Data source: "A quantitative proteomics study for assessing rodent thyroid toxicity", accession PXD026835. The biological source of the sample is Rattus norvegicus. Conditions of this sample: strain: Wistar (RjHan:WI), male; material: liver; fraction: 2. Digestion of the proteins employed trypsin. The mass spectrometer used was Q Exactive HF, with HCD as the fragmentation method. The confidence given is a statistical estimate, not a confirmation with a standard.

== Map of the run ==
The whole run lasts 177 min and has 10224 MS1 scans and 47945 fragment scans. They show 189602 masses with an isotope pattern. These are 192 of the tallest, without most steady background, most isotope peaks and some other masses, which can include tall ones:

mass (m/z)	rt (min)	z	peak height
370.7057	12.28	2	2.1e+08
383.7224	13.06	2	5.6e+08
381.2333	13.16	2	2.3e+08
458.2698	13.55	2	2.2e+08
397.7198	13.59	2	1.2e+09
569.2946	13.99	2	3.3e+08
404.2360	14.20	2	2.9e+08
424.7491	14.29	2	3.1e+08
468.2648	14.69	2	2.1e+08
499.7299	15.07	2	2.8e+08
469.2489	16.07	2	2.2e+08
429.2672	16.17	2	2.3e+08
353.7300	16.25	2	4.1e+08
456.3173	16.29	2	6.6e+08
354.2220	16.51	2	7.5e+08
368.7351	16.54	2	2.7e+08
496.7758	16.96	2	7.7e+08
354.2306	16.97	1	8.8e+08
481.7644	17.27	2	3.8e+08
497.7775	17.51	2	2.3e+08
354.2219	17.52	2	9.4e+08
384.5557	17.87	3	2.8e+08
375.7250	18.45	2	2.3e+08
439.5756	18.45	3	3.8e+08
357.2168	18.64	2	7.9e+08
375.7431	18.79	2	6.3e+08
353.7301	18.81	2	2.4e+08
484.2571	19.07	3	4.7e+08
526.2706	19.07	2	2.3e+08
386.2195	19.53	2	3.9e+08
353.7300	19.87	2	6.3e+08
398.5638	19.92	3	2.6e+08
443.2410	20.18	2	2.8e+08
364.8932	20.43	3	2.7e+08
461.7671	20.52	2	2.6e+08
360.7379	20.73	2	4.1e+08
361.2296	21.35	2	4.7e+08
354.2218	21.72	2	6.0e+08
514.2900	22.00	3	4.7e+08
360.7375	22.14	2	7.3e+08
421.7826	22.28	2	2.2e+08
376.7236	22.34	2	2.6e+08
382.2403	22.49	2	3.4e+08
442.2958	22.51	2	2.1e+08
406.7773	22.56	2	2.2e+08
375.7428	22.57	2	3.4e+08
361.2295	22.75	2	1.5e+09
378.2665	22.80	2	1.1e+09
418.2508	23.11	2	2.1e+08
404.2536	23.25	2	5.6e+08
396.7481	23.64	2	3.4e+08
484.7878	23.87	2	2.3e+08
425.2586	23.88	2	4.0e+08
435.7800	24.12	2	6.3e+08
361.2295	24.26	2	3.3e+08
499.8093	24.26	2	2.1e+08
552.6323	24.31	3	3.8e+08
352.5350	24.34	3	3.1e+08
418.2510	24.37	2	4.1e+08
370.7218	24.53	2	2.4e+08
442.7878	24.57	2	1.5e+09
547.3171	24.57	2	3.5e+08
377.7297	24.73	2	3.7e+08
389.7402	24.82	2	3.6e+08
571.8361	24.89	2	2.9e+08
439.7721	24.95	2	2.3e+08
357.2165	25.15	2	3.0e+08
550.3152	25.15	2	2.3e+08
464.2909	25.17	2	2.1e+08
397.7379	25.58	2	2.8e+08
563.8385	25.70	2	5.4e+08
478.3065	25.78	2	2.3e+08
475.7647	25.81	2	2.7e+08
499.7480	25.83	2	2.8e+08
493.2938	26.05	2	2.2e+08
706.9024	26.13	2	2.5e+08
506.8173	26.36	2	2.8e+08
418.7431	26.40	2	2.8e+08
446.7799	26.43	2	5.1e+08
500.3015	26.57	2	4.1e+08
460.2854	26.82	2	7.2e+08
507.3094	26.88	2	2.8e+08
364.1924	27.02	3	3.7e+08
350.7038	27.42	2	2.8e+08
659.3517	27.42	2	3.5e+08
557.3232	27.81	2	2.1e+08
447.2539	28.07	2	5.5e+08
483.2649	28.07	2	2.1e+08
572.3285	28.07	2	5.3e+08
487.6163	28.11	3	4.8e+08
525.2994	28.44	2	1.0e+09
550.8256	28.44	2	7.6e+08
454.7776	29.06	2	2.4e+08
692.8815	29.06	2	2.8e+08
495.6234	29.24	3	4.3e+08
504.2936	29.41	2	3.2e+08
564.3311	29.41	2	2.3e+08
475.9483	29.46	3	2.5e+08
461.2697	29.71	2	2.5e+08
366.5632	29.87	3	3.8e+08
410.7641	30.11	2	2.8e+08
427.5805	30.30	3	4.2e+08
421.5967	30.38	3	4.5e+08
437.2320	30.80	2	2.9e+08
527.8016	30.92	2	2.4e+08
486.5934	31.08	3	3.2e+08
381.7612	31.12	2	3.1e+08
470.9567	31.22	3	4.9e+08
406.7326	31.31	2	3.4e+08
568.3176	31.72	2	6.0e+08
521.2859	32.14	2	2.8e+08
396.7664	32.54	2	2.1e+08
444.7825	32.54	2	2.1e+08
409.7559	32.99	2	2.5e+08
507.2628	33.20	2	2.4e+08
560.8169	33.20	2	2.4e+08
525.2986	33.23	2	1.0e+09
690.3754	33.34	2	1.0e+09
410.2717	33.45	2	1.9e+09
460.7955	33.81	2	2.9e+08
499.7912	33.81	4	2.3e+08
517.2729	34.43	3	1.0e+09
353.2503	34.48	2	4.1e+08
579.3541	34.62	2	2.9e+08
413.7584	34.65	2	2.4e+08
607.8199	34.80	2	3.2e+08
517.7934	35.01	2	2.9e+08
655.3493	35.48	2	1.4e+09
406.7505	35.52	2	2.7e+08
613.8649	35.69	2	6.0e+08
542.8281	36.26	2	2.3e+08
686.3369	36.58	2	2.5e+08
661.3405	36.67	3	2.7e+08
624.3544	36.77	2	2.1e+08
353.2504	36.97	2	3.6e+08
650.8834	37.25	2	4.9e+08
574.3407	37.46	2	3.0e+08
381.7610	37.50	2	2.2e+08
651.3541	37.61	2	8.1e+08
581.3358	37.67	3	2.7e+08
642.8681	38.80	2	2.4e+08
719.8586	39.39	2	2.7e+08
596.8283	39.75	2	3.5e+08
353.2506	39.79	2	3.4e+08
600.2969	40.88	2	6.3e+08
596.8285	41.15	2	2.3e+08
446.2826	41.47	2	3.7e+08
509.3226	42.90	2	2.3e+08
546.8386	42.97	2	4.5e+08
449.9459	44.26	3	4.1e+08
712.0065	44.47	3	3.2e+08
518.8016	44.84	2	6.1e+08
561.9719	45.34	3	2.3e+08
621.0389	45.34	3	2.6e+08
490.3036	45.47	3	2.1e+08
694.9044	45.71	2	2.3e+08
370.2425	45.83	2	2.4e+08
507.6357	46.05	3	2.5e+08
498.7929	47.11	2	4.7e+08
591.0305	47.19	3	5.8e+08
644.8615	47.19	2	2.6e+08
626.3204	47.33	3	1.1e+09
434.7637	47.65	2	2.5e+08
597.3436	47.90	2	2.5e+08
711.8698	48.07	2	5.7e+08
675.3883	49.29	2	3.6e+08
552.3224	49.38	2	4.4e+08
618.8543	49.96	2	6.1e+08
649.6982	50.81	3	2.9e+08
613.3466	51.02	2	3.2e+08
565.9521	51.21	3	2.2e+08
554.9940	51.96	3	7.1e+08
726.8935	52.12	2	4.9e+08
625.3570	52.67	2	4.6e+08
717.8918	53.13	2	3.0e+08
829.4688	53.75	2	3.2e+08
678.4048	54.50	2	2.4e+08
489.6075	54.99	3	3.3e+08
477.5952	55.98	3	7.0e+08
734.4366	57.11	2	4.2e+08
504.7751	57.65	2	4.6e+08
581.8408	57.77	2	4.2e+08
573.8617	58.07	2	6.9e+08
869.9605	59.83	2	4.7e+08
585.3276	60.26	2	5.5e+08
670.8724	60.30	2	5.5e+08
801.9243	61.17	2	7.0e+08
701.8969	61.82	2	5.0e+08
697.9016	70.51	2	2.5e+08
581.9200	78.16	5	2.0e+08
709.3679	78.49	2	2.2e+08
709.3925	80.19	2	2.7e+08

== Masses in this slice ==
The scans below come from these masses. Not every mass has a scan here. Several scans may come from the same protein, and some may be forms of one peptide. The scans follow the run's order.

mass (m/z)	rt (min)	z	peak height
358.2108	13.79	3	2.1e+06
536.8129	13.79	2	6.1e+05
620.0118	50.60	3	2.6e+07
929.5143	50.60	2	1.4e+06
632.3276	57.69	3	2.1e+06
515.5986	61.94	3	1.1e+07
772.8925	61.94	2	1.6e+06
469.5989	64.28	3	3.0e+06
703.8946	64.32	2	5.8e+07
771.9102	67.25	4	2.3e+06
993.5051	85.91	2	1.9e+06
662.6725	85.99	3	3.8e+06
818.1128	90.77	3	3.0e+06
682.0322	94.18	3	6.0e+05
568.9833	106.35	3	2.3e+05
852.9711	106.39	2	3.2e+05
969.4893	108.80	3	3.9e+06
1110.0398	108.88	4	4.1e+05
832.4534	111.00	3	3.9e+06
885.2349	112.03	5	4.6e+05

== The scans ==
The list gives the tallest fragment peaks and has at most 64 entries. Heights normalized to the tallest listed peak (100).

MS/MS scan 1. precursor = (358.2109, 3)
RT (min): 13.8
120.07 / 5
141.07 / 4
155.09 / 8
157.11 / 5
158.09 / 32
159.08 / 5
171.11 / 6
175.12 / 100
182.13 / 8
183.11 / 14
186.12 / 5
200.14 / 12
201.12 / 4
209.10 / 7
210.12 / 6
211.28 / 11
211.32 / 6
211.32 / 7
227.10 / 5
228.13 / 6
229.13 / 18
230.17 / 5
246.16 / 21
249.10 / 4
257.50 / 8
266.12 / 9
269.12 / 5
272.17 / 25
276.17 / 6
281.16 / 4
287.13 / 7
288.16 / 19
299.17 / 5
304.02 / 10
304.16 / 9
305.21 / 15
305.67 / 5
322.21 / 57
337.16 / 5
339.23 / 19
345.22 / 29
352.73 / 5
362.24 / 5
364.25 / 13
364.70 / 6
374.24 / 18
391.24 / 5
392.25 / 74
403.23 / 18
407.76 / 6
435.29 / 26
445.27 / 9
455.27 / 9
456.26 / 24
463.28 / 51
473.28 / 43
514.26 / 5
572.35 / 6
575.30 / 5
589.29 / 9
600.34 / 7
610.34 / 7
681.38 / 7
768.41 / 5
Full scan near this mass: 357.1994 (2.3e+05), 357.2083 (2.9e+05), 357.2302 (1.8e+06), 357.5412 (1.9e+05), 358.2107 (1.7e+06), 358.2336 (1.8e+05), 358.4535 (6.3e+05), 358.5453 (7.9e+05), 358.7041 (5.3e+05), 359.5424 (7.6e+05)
Likeliest peptide: [+304.2071]-SAHQVAR, probability 99%
Protein: Pyruvate kinase PKM (Pkm, P11980)
Peaks accounted for: 175.12 y1 | 246.16 y2 | 345.22 y3 | 473.28 y4 | 610.34 y5 | 305.67 y5^2 | 681.38 y6 | 392.25 b1 | 463.28 b2 | 600.34 b3 | 364.70 b4^2 | 157.11 y1-H2O | 158.09 y1-NH3 | 229.13 y2-NH3 | 455.27 y4-H2O | 456.26 y4-NH3 | 445.27 b2-H2O | 364.25 a1 | 435.29 a2 | 572.35 a3 | 171.11 int(VA) | 200.14 int(QV-CO) | 209.10 int(AH) | 228.13 int(QV) | 266.12 int(HQ) | 299.17 int(QVA) | 337.16 int(AHQ) | 305.21 intact tag

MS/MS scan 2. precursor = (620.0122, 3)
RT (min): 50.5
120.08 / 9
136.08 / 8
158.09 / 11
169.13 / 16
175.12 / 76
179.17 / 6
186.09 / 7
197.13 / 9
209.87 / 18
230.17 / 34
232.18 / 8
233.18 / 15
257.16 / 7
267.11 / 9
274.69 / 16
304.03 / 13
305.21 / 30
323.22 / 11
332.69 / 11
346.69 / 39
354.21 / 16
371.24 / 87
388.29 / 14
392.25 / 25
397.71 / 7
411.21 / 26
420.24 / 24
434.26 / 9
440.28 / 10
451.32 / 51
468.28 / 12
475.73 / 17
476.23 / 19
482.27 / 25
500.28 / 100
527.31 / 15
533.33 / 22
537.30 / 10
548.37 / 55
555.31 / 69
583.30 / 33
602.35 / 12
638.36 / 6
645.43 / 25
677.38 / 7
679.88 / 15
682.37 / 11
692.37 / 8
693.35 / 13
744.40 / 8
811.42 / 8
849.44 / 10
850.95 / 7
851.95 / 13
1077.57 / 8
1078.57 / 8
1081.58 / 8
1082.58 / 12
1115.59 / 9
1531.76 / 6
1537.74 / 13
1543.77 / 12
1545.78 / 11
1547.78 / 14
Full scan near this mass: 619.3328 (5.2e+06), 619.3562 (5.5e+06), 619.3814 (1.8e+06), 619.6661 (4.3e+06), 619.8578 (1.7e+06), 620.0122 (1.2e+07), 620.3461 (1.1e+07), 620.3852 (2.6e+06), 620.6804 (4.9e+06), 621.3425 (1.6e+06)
Likeliest peptide: [+304.2071]-YDVEK[+304.2071]DEPVR, probability 99%
Protein: Long-chain fatty acid transport protein 2 (Slc27a2, P97524)
Peaks accounted for: 175.12 y1 | 371.24 y3 | 500.28 y4 | 638.36 y8^2 | 468.28 b1 | 583.30 b2 | 682.37 b3 | 811.42 b4 | 679.88 b6^2 | 744.40 b7^2 | 158.09 y1-NH3 | 257.16 y2-NH3 | 354.21 y3-NH3 | 482.27 y4-H2O | 440.28 a1 | 555.31 a2 | 169.13 int(PV-CO) | 197.13 int(PV) | 677.38 int(EK[+304.2071]D) | 136.08 imm. Y | 305.21 intact tag

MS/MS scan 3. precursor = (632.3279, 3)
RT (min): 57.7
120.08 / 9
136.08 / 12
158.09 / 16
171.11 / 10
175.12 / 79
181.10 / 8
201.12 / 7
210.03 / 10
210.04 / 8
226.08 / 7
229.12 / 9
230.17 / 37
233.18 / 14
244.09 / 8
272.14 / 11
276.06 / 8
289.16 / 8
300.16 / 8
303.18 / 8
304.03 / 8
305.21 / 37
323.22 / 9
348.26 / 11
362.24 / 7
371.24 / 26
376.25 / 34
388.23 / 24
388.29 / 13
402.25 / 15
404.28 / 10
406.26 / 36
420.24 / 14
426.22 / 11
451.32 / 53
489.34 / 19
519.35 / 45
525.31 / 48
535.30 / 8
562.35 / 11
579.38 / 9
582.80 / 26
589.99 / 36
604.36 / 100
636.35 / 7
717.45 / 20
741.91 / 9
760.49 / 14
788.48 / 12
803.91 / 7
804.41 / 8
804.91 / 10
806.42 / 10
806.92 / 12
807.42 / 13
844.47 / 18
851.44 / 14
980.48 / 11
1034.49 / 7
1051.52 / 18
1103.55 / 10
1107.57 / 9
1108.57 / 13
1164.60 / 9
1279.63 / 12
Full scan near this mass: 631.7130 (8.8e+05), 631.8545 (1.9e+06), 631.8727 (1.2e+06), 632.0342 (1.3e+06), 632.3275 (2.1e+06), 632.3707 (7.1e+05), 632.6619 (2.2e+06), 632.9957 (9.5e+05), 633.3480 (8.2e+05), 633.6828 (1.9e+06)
Likeliest peptide: none found

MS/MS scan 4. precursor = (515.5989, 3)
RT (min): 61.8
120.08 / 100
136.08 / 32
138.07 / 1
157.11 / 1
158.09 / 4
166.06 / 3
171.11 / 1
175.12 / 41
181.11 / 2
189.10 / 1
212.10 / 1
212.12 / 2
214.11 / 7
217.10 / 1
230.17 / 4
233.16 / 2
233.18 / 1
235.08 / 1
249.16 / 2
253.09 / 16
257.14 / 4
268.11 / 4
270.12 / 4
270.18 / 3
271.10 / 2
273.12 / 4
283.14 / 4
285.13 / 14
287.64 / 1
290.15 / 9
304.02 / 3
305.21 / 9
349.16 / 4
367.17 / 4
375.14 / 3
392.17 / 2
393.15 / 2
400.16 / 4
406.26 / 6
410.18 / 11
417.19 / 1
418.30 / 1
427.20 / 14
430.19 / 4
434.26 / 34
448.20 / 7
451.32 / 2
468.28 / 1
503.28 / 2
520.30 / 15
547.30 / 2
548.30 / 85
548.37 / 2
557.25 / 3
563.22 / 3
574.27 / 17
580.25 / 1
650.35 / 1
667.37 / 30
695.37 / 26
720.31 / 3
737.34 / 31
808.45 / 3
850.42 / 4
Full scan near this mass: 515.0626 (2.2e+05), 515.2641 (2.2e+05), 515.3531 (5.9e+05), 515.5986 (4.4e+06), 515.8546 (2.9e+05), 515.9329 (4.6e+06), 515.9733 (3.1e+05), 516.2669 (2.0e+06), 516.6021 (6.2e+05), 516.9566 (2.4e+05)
Likeliest peptide: [+304.2071]-ENFIYFHDR, probability 99%
Protein: Long-chain fatty acid transport protein 2 (Slc27a2, P97524)
Peaks accounted for: 175.12 y1 | 290.15 y2 | 427.20 y3 | 214.11 y3^2 | 574.27 y4 | 287.64 y4^2 | 737.34 y5 | 850.42 y6 | 434.26 b1 | 548.30 b2 | 695.37 b3 | 808.45 b4 | 157.11 y1-H2O | 158.09 y1-NH3 | 273.12 y2-NH3 | 410.18 y3-NH3 | 557.25 y4-NH3 | 720.31 y5-NH3 | 406.26 a1 | 520.30 a2 | 667.37 a3 | 253.09 int(HD) | 257.14 int(FH-CO) | 285.13 int(FH) | 400.16 int(FHD) | 448.20 int(YFH) | 563.22 int(YFHD) | 120.08 imm. F | 136.08 imm. Y | 305.21 intact tag

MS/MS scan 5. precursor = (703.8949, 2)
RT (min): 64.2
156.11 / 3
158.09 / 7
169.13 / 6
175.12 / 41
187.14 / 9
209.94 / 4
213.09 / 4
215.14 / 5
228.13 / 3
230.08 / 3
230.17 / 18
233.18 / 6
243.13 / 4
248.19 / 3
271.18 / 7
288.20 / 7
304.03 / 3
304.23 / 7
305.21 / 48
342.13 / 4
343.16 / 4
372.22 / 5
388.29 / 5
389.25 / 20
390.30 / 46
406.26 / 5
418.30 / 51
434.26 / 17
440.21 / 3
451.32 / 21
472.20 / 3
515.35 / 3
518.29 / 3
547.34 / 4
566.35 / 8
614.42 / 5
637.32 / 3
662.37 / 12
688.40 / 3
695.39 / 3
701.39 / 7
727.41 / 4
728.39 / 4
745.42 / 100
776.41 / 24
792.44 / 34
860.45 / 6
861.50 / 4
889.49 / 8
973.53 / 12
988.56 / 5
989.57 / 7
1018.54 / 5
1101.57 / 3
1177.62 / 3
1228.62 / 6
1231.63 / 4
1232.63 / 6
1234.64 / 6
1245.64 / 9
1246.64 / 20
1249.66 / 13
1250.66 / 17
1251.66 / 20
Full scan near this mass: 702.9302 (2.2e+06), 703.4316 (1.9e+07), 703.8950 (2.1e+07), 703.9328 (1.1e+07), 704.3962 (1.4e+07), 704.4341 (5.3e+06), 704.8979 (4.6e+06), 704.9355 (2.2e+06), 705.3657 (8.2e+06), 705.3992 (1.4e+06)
Likeliest peptide: [+304.2071]-EIDGGLETIR, probability 99%
Protein: Electron transfer flavoprotein subunit beta (Etfb, Q68FU3)
Peaks accounted for: 175.12 y1 | 288.20 y2 | 389.25 y3 | 518.29 y4 | 688.40 y6 | 745.42 y7 | 860.45 y8 | 973.53 y9 | 434.26 b1 | 547.34 b2 | 662.37 b3 | 776.41 b5 | 889.49 b6 | 1018.54 b7 | 158.09 y1-NH3 | 271.18 y2-NH3 | 372.22 y3-NH3 | 727.41 y7-H2O | 728.39 y7-NH3 | 1101.57 b8-H2O | 406.26 a1 | 861.50 a6 | 187.14 int(TI-CO) | 215.14 int(TI) | 228.13 int(GGL) | 230.08 int(DGG) | 243.13 int(LE) | 343.16 int(IDGG) | 305.21 intact tag
Probably mixed in: [+304.2071]-IPVPEDK[+304.2071]/2 at m/z 703.43, with 451.32 y1 | 515.35 b2 | 566.35 y2 | 614.42 b3 | 695.39 y3 | 792.44 y4 | 988.56 y6

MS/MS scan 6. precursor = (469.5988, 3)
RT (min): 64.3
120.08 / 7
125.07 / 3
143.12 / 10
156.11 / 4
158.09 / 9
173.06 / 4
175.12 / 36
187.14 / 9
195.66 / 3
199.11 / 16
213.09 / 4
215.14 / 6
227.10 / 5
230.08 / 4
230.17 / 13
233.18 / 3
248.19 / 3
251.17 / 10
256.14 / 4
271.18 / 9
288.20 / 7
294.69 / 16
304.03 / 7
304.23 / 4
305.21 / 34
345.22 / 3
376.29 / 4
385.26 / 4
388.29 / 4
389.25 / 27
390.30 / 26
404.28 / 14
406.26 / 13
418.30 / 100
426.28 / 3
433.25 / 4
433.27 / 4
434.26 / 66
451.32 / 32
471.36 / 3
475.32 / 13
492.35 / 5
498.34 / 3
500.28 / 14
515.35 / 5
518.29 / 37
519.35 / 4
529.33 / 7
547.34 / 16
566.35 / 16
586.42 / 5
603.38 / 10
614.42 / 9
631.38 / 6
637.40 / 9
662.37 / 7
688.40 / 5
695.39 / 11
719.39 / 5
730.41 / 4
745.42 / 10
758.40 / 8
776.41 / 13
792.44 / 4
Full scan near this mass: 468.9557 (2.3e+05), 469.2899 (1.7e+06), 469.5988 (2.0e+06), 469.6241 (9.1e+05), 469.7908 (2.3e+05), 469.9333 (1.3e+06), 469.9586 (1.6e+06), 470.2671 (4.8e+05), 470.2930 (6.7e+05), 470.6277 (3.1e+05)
The same neutral mass as scan 5, in a different charge state and at about the same time. Shared peaks include scan 5's b3, b5, y1, y2, y3, y4, y6 and y7.
Likeliest peptide: [+304.2071]-EIDGGLETIR, probability 99%
Protein: Electron transfer flavoprotein subunit beta (Etfb, Q68FU3)
Peaks accounted for: 175.12 y1 | 288.20 y2 | 389.25 y3 | 518.29 y4 | 631.38 y5 | 688.40 y6 | 745.42 y7 | 434.26 b1 | 547.34 b2 | 662.37 b3 | 719.39 b4 | 776.41 b5 | 158.09 y1-NH3 | 271.18 y2-NH3 | 500.28 y4-H2O | 529.33 b2-H2O | 758.40 b5-H2O | 406.26 a1 | 519.35 a2 | 230.08 int(DGG) | 305.21 intact tag

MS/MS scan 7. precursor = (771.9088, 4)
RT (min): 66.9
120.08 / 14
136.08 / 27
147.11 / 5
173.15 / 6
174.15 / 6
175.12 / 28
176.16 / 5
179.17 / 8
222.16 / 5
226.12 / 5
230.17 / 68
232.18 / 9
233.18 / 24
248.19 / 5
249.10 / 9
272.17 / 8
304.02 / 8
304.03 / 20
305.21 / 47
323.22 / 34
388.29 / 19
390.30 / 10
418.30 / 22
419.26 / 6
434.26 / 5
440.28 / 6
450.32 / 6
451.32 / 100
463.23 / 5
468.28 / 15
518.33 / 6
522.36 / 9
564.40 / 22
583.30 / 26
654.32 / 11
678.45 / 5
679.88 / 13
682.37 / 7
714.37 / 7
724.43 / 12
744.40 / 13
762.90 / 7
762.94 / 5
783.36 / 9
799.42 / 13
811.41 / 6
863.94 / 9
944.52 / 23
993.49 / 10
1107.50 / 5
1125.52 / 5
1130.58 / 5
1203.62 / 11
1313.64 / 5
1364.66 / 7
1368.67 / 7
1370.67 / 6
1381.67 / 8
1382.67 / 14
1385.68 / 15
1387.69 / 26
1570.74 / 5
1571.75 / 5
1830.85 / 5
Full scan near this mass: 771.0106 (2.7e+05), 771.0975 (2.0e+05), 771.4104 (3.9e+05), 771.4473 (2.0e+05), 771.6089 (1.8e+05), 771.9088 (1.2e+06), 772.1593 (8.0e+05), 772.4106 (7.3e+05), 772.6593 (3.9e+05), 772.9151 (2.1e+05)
Against scan 2, this peptide measures about 1226.59 Da heavier. Recurring here: that scan's b1, b2, b3, b4, b6^2 and b7^2.
Likeliest peptide: [+304.2071]-YDVEK[+304.2071]DEPVRDAN[+0.9840]GYC[+57.0215]IK[+304.2071], probability 95%
Protein: Long-chain fatty acid transport protein 2 (Slc27a2, P97524)
Peaks accounted for: 451.32 y1 | 564.40 y2 | 724.43 y3 | 944.52 y5 | 1130.58 y7 | 799.42 y11^2 | 863.94 y12^2 | 468.28 b1 | 583.30 b2 | 682.37 b3 | 811.41 b4 | 679.88 b6^2 | 744.40 b7^2 | 714.37 b13^3 | 440.28 a1 | 654.32 int(PVRDAN[+0.9840]) | 136.08 imm. Y | 305.21 intact tag

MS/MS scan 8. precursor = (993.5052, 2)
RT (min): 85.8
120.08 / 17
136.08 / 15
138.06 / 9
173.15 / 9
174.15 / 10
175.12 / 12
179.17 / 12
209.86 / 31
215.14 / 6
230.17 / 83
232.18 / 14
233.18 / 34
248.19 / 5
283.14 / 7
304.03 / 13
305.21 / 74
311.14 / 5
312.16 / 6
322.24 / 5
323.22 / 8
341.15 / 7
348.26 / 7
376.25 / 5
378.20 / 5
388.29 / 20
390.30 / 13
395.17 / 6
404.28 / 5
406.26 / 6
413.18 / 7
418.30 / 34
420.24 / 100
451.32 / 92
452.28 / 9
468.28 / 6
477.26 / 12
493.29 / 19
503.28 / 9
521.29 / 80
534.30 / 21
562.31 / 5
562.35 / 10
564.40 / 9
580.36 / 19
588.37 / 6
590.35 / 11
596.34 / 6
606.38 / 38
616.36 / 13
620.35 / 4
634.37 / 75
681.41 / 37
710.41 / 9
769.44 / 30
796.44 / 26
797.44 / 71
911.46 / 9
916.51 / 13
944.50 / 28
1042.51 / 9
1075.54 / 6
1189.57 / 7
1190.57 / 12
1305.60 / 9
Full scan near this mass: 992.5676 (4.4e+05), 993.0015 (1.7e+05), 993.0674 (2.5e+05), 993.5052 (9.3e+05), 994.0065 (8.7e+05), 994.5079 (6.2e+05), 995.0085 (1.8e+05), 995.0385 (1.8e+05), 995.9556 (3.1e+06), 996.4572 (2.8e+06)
Likeliest peptide: [+304.2071]-DTLYFMDDTEK[+304.2071], probability 99%
Protein: Long-chain fatty acid transport protein 2 (Slc27a2, P97524)
Peaks accounted for: 451.32 y1 | 580.36 y2 | 681.41 y3 | 796.44 y4 | 911.46 y5 | 1042.51 y6 | 1189.57 y7 | 420.24 b1 | 521.29 b2 | 634.37 b3 | 797.44 b4 | 944.50 b5 | 1075.54 b6 | 1190.57 b7 | 1305.60 b8 | 562.35 y2-H2O | 503.28 b2-H2O | 616.36 b3-H2O | 493.29 a2 | 606.38 a3 | 769.44 a4 | 916.51 a5 | 215.14 int(TL) | 283.14 int(YF-CO) | 311.14 int(YF) | 378.20 int(TLY) | 120.08 imm. F | 136.08 imm. Y | 305.21 intact tag

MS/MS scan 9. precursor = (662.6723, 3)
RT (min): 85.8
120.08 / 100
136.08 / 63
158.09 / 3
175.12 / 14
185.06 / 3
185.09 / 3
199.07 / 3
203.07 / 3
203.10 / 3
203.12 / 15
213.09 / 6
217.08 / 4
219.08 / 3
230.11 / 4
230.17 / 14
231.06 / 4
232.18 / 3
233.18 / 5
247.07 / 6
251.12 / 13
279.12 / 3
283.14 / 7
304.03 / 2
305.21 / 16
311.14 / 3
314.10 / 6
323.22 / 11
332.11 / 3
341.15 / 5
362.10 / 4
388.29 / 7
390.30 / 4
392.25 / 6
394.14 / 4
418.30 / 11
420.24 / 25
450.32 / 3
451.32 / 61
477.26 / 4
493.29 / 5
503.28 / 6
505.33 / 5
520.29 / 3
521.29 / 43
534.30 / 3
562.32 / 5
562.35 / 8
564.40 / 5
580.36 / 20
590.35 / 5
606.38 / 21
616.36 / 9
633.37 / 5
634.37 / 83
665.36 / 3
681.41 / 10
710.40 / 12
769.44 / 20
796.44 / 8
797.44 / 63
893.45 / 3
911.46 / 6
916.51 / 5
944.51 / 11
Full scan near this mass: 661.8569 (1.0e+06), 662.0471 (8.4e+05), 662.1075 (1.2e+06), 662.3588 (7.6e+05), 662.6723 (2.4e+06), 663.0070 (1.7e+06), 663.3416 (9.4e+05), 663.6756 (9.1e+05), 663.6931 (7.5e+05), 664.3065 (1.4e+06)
The same neutral mass as scan 8, at another charge and at about the same time. Recurring here: scan 8's b3, b4, b5, y1, y2, y3, y4 and y5.
Likeliest peptide: [+304.2071]-DTLYFMDDTEK[+304.2071], probability 99%
Protein: Long-chain fatty acid transport protein 2 (Slc27a2, P97524)
Peaks accounted for: 451.32 y1 | 580.36 y2 | 681.41 y3 | 796.44 y4 | 911.46 y5 | 420.24 b1 | 521.29 b2 | 634.37 b3 | 797.44 b4 | 944.51 b5 | 562.35 y2-H2O | 893.45 y5-H2O | 503.28 b2-H2O | 616.36 b3-H2O | 392.25 a1 | 493.29 a2 | 606.38 a3 | 769.44 a4 | 916.51 a5 | 199.07 int(DT-H2O) | 203.07 int(DD-CO) | 217.08 int(DT) | 219.08 int(MD-CO) | 231.06 int(DD) | 247.07 int(MD) | 251.12 int(FM-CO) | 279.12 int(FM) | 283.14 int(YF-CO) | 311.14 int(YF) | 314.10 int(DDT-H2O) | 332.11 int(DDT) | 362.10 int(MDD) | 394.14 int(FMD) | 120.08 imm. F | 136.08 imm. Y | 305.21 intact tag

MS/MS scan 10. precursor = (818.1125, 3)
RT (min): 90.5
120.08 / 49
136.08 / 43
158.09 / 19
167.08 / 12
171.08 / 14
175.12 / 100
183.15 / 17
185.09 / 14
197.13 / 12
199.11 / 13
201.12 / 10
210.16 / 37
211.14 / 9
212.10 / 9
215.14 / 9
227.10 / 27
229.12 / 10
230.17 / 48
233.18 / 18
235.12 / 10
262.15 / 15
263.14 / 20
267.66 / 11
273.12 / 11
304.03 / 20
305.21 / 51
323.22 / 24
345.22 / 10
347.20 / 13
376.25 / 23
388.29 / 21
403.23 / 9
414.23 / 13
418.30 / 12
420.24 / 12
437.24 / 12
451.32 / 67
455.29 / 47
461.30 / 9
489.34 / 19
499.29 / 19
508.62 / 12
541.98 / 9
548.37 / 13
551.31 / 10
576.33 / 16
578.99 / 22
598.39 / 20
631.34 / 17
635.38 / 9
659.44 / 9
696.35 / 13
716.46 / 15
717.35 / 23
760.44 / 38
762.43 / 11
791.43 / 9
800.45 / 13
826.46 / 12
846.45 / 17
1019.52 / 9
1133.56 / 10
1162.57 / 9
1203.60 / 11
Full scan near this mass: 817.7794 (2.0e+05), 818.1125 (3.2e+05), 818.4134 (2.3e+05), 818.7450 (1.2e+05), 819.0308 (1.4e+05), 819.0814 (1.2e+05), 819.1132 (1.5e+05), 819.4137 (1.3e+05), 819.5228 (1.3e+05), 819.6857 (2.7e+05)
Likeliest peptide: [+304.2071]-K[+304.2071]GDVYFNSGDLLMIDR isolated at M+1, probability 85%
Protein: Long-chain fatty acid transport protein 2 (Slc27a2, P97524)
Peaks accounted for: 175.12 y1 | 403.23 y3 | 760.44 y6 | 1019.52 y9 | 1133.56 y10 | 455.29 b3^2 | 846.45 b10^2 | 158.09 y1-NH3 | 273.12 y2-NH3 | 120.08 imm. F | 136.08 imm. Y | 305.21 intact tag

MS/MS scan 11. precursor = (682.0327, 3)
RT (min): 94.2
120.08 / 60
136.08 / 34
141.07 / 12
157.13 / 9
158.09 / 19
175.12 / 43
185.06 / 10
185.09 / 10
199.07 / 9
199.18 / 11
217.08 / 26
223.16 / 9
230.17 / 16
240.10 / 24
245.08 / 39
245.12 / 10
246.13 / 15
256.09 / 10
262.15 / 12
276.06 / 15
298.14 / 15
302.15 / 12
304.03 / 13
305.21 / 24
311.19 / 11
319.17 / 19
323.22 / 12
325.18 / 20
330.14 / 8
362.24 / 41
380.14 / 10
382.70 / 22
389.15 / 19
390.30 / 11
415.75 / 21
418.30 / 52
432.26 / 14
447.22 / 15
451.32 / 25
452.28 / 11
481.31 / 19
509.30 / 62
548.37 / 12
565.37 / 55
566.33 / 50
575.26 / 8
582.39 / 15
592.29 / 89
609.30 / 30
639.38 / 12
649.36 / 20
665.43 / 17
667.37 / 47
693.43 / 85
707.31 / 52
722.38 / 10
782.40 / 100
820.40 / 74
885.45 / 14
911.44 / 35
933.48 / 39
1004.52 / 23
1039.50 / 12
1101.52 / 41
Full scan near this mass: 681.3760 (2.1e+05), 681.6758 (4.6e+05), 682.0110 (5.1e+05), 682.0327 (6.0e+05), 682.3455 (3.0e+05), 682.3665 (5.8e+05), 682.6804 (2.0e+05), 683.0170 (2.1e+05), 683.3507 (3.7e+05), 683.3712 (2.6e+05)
Likeliest peptide: [+304.2071]-LFQHISEYLPSYSR, probability 99%
Protein: Long-chain fatty acid transport protein 2 (Slc27a2, P97524)
Peaks accounted for: 175.12 y1 | 262.15 y2 | 609.30 y5 | 722.38 y6 | 885.45 y7 | 1101.52 y9 | 418.30 b1 | 565.37 b2 | 693.43 b3 | 415.75 b4^2 | 158.09 y1-NH3 | 245.12 y2-NH3 | 390.30 a1 | 665.43 a3 | 380.14 int(SEY) | 120.08 imm. F | 136.08 imm. Y | 305.21 intact tag

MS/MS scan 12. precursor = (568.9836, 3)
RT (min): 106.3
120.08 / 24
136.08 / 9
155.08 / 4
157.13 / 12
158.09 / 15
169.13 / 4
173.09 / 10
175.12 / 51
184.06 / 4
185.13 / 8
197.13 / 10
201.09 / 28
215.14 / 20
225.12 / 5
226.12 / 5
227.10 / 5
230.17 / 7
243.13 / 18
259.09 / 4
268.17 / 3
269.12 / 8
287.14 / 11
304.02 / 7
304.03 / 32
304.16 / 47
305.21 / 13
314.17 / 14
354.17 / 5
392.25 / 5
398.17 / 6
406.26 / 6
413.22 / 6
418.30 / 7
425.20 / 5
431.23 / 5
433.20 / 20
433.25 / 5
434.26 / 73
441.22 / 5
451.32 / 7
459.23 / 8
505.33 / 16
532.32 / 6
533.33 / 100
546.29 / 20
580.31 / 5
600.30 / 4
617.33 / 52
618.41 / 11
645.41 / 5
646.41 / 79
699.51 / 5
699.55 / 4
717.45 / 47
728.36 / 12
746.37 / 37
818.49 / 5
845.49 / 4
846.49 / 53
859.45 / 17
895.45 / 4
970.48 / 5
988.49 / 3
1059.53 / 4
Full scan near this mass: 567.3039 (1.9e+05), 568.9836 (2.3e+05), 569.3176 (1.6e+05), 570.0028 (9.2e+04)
Likeliest peptide: [+304.2071]-EVLAELEALEER, probability 99%
Protein: Phosphoenolpyruvate carboxykinase [GTP], mitochondrial (Pck2, F1LQJ7)
Peaks accounted for: 175.12 y1 | 304.16 y2 | 433.20 y3 | 546.29 y4 | 617.33 y5 | 746.37 y6 | 859.45 y7 | 988.49 y8 | 1059.53 y9 | 434.26 b1 | 533.33 b2 | 646.41 b3 | 717.45 b4 | 846.49 b5 | 158.09 y1-NH3 | 287.14 y2-NH3 | 600.30 y5-NH3 | 728.36 y6-H2O | 970.48 y8-H2O | 406.26 a1 | 505.33 a2 | 618.41 a3 | 818.49 a5 | 157.13 int(LA-CO) | 173.09 int(AE-CO) | 185.13 int(LA) | 201.09 int(AE) | 215.14 int(EL-CO) | 225.12 int(EL-H2O) | 243.13 int(EL) | 259.09 int(EE) | 314.17 int(LAE) | 305.21 intact tag

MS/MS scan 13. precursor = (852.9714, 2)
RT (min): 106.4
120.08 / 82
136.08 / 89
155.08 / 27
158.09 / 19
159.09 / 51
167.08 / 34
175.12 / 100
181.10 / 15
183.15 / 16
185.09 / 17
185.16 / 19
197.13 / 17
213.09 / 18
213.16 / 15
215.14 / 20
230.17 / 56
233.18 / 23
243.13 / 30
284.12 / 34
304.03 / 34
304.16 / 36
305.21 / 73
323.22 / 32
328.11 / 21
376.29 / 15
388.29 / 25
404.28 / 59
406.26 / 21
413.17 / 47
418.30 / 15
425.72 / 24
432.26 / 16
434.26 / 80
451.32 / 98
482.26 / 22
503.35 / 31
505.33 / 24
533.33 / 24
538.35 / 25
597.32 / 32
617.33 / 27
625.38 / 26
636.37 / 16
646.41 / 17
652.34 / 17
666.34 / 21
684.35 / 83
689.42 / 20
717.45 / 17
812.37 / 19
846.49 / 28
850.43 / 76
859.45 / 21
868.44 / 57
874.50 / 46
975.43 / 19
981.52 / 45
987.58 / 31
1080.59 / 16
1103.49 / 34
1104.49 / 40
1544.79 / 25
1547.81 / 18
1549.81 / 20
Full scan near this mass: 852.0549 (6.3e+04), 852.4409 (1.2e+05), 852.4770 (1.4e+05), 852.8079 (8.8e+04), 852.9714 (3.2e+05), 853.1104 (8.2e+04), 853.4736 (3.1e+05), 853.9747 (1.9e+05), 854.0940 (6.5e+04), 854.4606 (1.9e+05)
Same neutral mass as scan 12, at another charge and at about the same time. Shared peaks include scan 12's b2, b3, b4, b5, y1, y2, y5 and y7.
Likeliest peptide: [+304.2071]-EVLAELEALEER, probability 99%
Protein: Phosphoenolpyruvate carboxykinase [GTP], mitochondrial (Pck2, F1LQJ7)
Peaks accounted for: 175.12 y1 | 304.16 y2 | 617.33 y5 | 859.45 y7 | 434.26 b1 | 533.33 b2 | 646.41 b3 | 717.45 b4 | 846.49 b5 | 158.09 y1-NH3 | 406.26 a1 | 505.33 a2 | 305.21 intact tag

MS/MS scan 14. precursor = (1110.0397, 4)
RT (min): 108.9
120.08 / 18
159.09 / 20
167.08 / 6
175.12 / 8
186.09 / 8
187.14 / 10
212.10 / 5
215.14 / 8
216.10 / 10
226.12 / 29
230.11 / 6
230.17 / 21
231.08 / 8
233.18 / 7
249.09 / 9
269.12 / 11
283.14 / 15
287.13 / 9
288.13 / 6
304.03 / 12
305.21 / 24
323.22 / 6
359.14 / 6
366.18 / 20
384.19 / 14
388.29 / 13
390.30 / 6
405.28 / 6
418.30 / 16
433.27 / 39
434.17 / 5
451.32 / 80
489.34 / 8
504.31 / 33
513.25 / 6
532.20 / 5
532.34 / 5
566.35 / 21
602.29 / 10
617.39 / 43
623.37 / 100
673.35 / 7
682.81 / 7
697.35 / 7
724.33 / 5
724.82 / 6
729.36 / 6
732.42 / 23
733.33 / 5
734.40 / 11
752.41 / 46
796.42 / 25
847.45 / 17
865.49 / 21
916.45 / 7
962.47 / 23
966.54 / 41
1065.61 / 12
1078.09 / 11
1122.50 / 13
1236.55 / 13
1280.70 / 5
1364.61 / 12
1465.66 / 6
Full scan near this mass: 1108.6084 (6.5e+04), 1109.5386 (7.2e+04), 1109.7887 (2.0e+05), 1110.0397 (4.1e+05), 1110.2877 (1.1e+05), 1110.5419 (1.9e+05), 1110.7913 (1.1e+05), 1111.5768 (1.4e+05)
Likeliest peptide: [+304.2071]-QAIDDDC[+57.0215]NQTGQM[+15.9949]TAGLLDWPQGTFASQVTLEGDK[+304.2071] isolated at M+2, probability 95%
Protein: Electron transfer flavoprotein subunit beta (Etfb, Q68FU3)
Peaks accounted for: 451.32 y1 | 566.35 y2 | 623.37 y3 | 752.41 y4 | 865.49 y5 | 966.54 y6 | 1065.61 y7 | 1280.70 y9 | 433.27 b1 | 504.31 b2 | 617.39 b3 | 732.42 b4 | 847.45 b5 | 962.47 b6 | 1122.50 b7 | 1236.55 b8 | 1364.61 b9 | 1465.66 b10 | 734.40 y4-H2O | 405.28 a1 | 186.09 int(GQ) | 187.14 int(TL-CO) | 212.10 int(QT-H2O) | 215.14 int(TL) | 216.10 int(SQ) | 226.12 int(PQ) | 230.11 int(QT) | 231.08 int(M[+15.9949]T-H2O) | 249.09 int(M[+15.9949]T) | 269.12 int(QTG-H2O) | 283.14 int(PQG) | 287.13 int(QTG) | 384.19 int(PQGT) | 434.17 int(TGQM[+15.9949]) | 602.29 int(PQGTFA) | 120.08 imm. F | 159.09 imm. W | 305.21 intact tag

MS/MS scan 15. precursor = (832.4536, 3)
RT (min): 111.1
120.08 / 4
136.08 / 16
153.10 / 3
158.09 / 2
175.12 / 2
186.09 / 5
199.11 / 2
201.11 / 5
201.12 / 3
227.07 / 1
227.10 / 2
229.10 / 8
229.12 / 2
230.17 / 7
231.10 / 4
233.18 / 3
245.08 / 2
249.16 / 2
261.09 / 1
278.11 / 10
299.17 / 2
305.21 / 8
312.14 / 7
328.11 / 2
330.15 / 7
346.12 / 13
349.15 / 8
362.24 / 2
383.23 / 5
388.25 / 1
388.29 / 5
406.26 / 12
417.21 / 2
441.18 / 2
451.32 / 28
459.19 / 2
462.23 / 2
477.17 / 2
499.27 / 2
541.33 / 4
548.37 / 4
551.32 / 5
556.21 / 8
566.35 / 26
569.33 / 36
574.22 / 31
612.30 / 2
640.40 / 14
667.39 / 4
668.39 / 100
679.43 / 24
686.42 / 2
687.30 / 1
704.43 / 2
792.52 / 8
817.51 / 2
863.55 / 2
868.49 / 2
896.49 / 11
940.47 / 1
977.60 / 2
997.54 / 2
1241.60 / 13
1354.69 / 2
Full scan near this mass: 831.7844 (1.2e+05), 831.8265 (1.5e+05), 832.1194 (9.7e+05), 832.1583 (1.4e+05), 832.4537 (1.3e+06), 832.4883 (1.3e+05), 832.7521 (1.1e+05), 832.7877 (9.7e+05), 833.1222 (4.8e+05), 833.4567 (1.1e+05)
Likeliest peptide: [+304.2071]-TYVPMTEDIYNAIIDK[+304.2071] isolated at M+1, probability 99%
Protein: Long-chain fatty acid transport protein 2 (Slc27a2, P97524)
Peaks accounted for: 451.32 y1 | 566.35 y2 | 679.43 y3 | 792.52 y4 | 863.55 y5 | 977.60 y6 | 406.26 b1 | 569.33 b2 | 668.39 b3 | 896.49 b5 | 997.54 b6 | 1241.60 b8 | 1354.69 b9 | 388.25 y4-NH3^2 | 551.32 b2-H2O | 541.33 a2 | 640.40 a3 | 868.49 a5 | 158.09 int(NA-CO) | 186.09 int(NA) | 201.11 int(PM-CO) | 201.12 int(DI-CO) | 227.07 int(ED-H2O) | 229.10 int(PM) | 229.12 int(DI) | 231.10 int(TE) | 245.08 int(ED) | 278.11 int(YN) | 299.17 int(NAI) | 312.14 int(PMT-H2O) | 328.11 int(TED-H2O) | 330.15 int(PMT) | 346.12 int(TED) | 349.15 int(YNA) | 459.19 int(PMTE) | 462.23 int(IYNA) | 477.17 int(MTED) | 574.22 int(PMTED) | 687.30 int(PMTEDI) | 136.08 imm. Y | 305.21 intact tag

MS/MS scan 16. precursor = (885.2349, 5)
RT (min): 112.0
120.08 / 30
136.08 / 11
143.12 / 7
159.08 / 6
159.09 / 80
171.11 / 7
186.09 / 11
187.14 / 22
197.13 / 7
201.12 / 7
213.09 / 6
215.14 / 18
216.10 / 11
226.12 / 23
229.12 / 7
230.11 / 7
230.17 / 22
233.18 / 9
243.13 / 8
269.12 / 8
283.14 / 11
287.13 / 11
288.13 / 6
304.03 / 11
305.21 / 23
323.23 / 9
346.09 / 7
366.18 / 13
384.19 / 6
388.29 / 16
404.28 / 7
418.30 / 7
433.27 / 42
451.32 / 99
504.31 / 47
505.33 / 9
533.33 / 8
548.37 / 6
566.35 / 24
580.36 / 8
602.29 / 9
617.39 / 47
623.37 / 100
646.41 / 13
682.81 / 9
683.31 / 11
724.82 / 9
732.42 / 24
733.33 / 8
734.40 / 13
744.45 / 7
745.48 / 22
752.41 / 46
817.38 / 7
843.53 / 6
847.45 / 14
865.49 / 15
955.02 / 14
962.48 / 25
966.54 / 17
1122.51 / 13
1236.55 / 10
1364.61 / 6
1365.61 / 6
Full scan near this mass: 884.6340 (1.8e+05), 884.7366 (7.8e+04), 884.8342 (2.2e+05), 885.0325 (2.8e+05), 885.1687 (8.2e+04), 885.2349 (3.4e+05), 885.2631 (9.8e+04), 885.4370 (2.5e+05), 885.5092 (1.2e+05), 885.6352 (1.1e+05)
Likeliest peptide: [+304.2071]-QAIDDDC[+57.0215]NQTGQMTAGLLDWPQGTFASQVTLEGDK[+304.2071] isolated at M+3, probability 90%
Protein: Electron transfer flavoprotein subunit beta (Etfb, Q68FU3)
Peaks accounted for: 451.32 y1 | 566.35 y2 | 623.37 y3 | 752.41 y4 | 865.49 y5 | 966.54 y6 | 433.27 b1 | 504.31 b2 | 617.39 b3 | 732.42 b4 | 847.45 b5 | 962.48 b6 | 1122.51 b7 | 1236.55 b8 | 1364.61 b9 | 734.40 y4-H2O | 143.12 int(GL-CO) | 159.08 int(TG) | 171.11 int(GL) | 186.09 int(GQ) | 187.14 int(TL-CO) | 197.13 int(TL-H2O) | 201.12 int(VT) | 215.14 int(TL) | 216.10 int(SQ) | 226.12 int(PQ) | 229.12 int(ID) | 230.11 int(QT) | 243.13 int(LE) | 269.12 int(QTG-H2O) | 283.14 int(PQG) | 287.13 int(QTG) | 346.09 int(DDD) | 384.19 int(PQGT) | 602.29 int(PQGTFA) | 120.08 imm. F | 159.09 imm. W | 305.21 intact tag | 1365.61 b9 iso1

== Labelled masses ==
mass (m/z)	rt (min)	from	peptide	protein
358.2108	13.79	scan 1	[+304.2071]-SAHQVAR	Pkm
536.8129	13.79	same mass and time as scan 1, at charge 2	[+304.2071]-SAHQVAR	Pkm
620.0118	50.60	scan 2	[+304.2071]-YDVEK[+304.2071]DEPVR	Slc27a2
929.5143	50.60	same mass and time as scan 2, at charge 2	[+304.2071]-YDVEK[+304.2071]DEPVR	Slc27a2
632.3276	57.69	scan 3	unknown	-
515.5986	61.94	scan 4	[+304.2071]-ENFIYFHDR	Slc27a2
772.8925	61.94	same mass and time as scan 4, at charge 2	[+304.2071]-ENFIYFHDR	Slc27a2
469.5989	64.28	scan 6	[+304.2071]-EIDGGLETIR	Etfb
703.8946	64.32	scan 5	[+304.2071]-EIDGGLETIR	Etfb
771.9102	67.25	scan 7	[+304.2071]-YDVEK[+304.2071]DEPVRDAN[+0.9840]GYC[+57.0215]IK[+304.2071]	Slc27a2
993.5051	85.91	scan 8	[+304.2071]-DTLYFMDDTEK[+304.2071]	Slc27a2
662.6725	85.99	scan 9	[+304.2071]-DTLYFMDDTEK[+304.2071]	Slc27a2
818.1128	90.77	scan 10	[+304.2071]-K[+304.2071]GDVYFNSGDLLMIDR isolated at M+1	Slc27a2
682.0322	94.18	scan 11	[+304.2071]-LFQHISEYLPSYSR	Slc27a2
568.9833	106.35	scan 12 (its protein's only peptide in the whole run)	[+304.2071]-EVLAELEALEER	Pck2 (rests on one peptide)
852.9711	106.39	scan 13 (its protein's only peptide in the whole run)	[+304.2071]-EVLAELEALEER	Pck2 (rests on one peptide)
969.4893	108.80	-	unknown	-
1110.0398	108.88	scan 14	[+304.2071]-QAIDDDC[+57.0215]NQTGQM[+15.9949]TAGLLDWPQGTFASQVTLEGDK[+304.2071] isolated at M+2	Etfb
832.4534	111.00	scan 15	[+304.2071]-TYVPMTEDIYNAIIDK[+304.2071] isolated at M+1	Slc27a2
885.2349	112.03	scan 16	[+304.2071]-QAIDDDC[+57.0215]NQTGQMTAGLLDWPQGTFASQVTLEGDK[+304.2071] isolated at M+3	Etfb

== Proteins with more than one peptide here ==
- Scans 2, 4, 7, 8, 9, 10, 11 and 15: 7 peptides of Long-chain fatty acid transport protein 2 (Slc27a2, P97524). These scans cover residues 399-416, 456-480, 542-555 and 590-616 of its 620 residues.
- Scans 5, 6, 14 and 16: 2 peptides of Electron transfer flavoprotein subunit beta (Etfb, Q68FU3). These scans cover residues 125-159 and 165-174 of its 255 residues.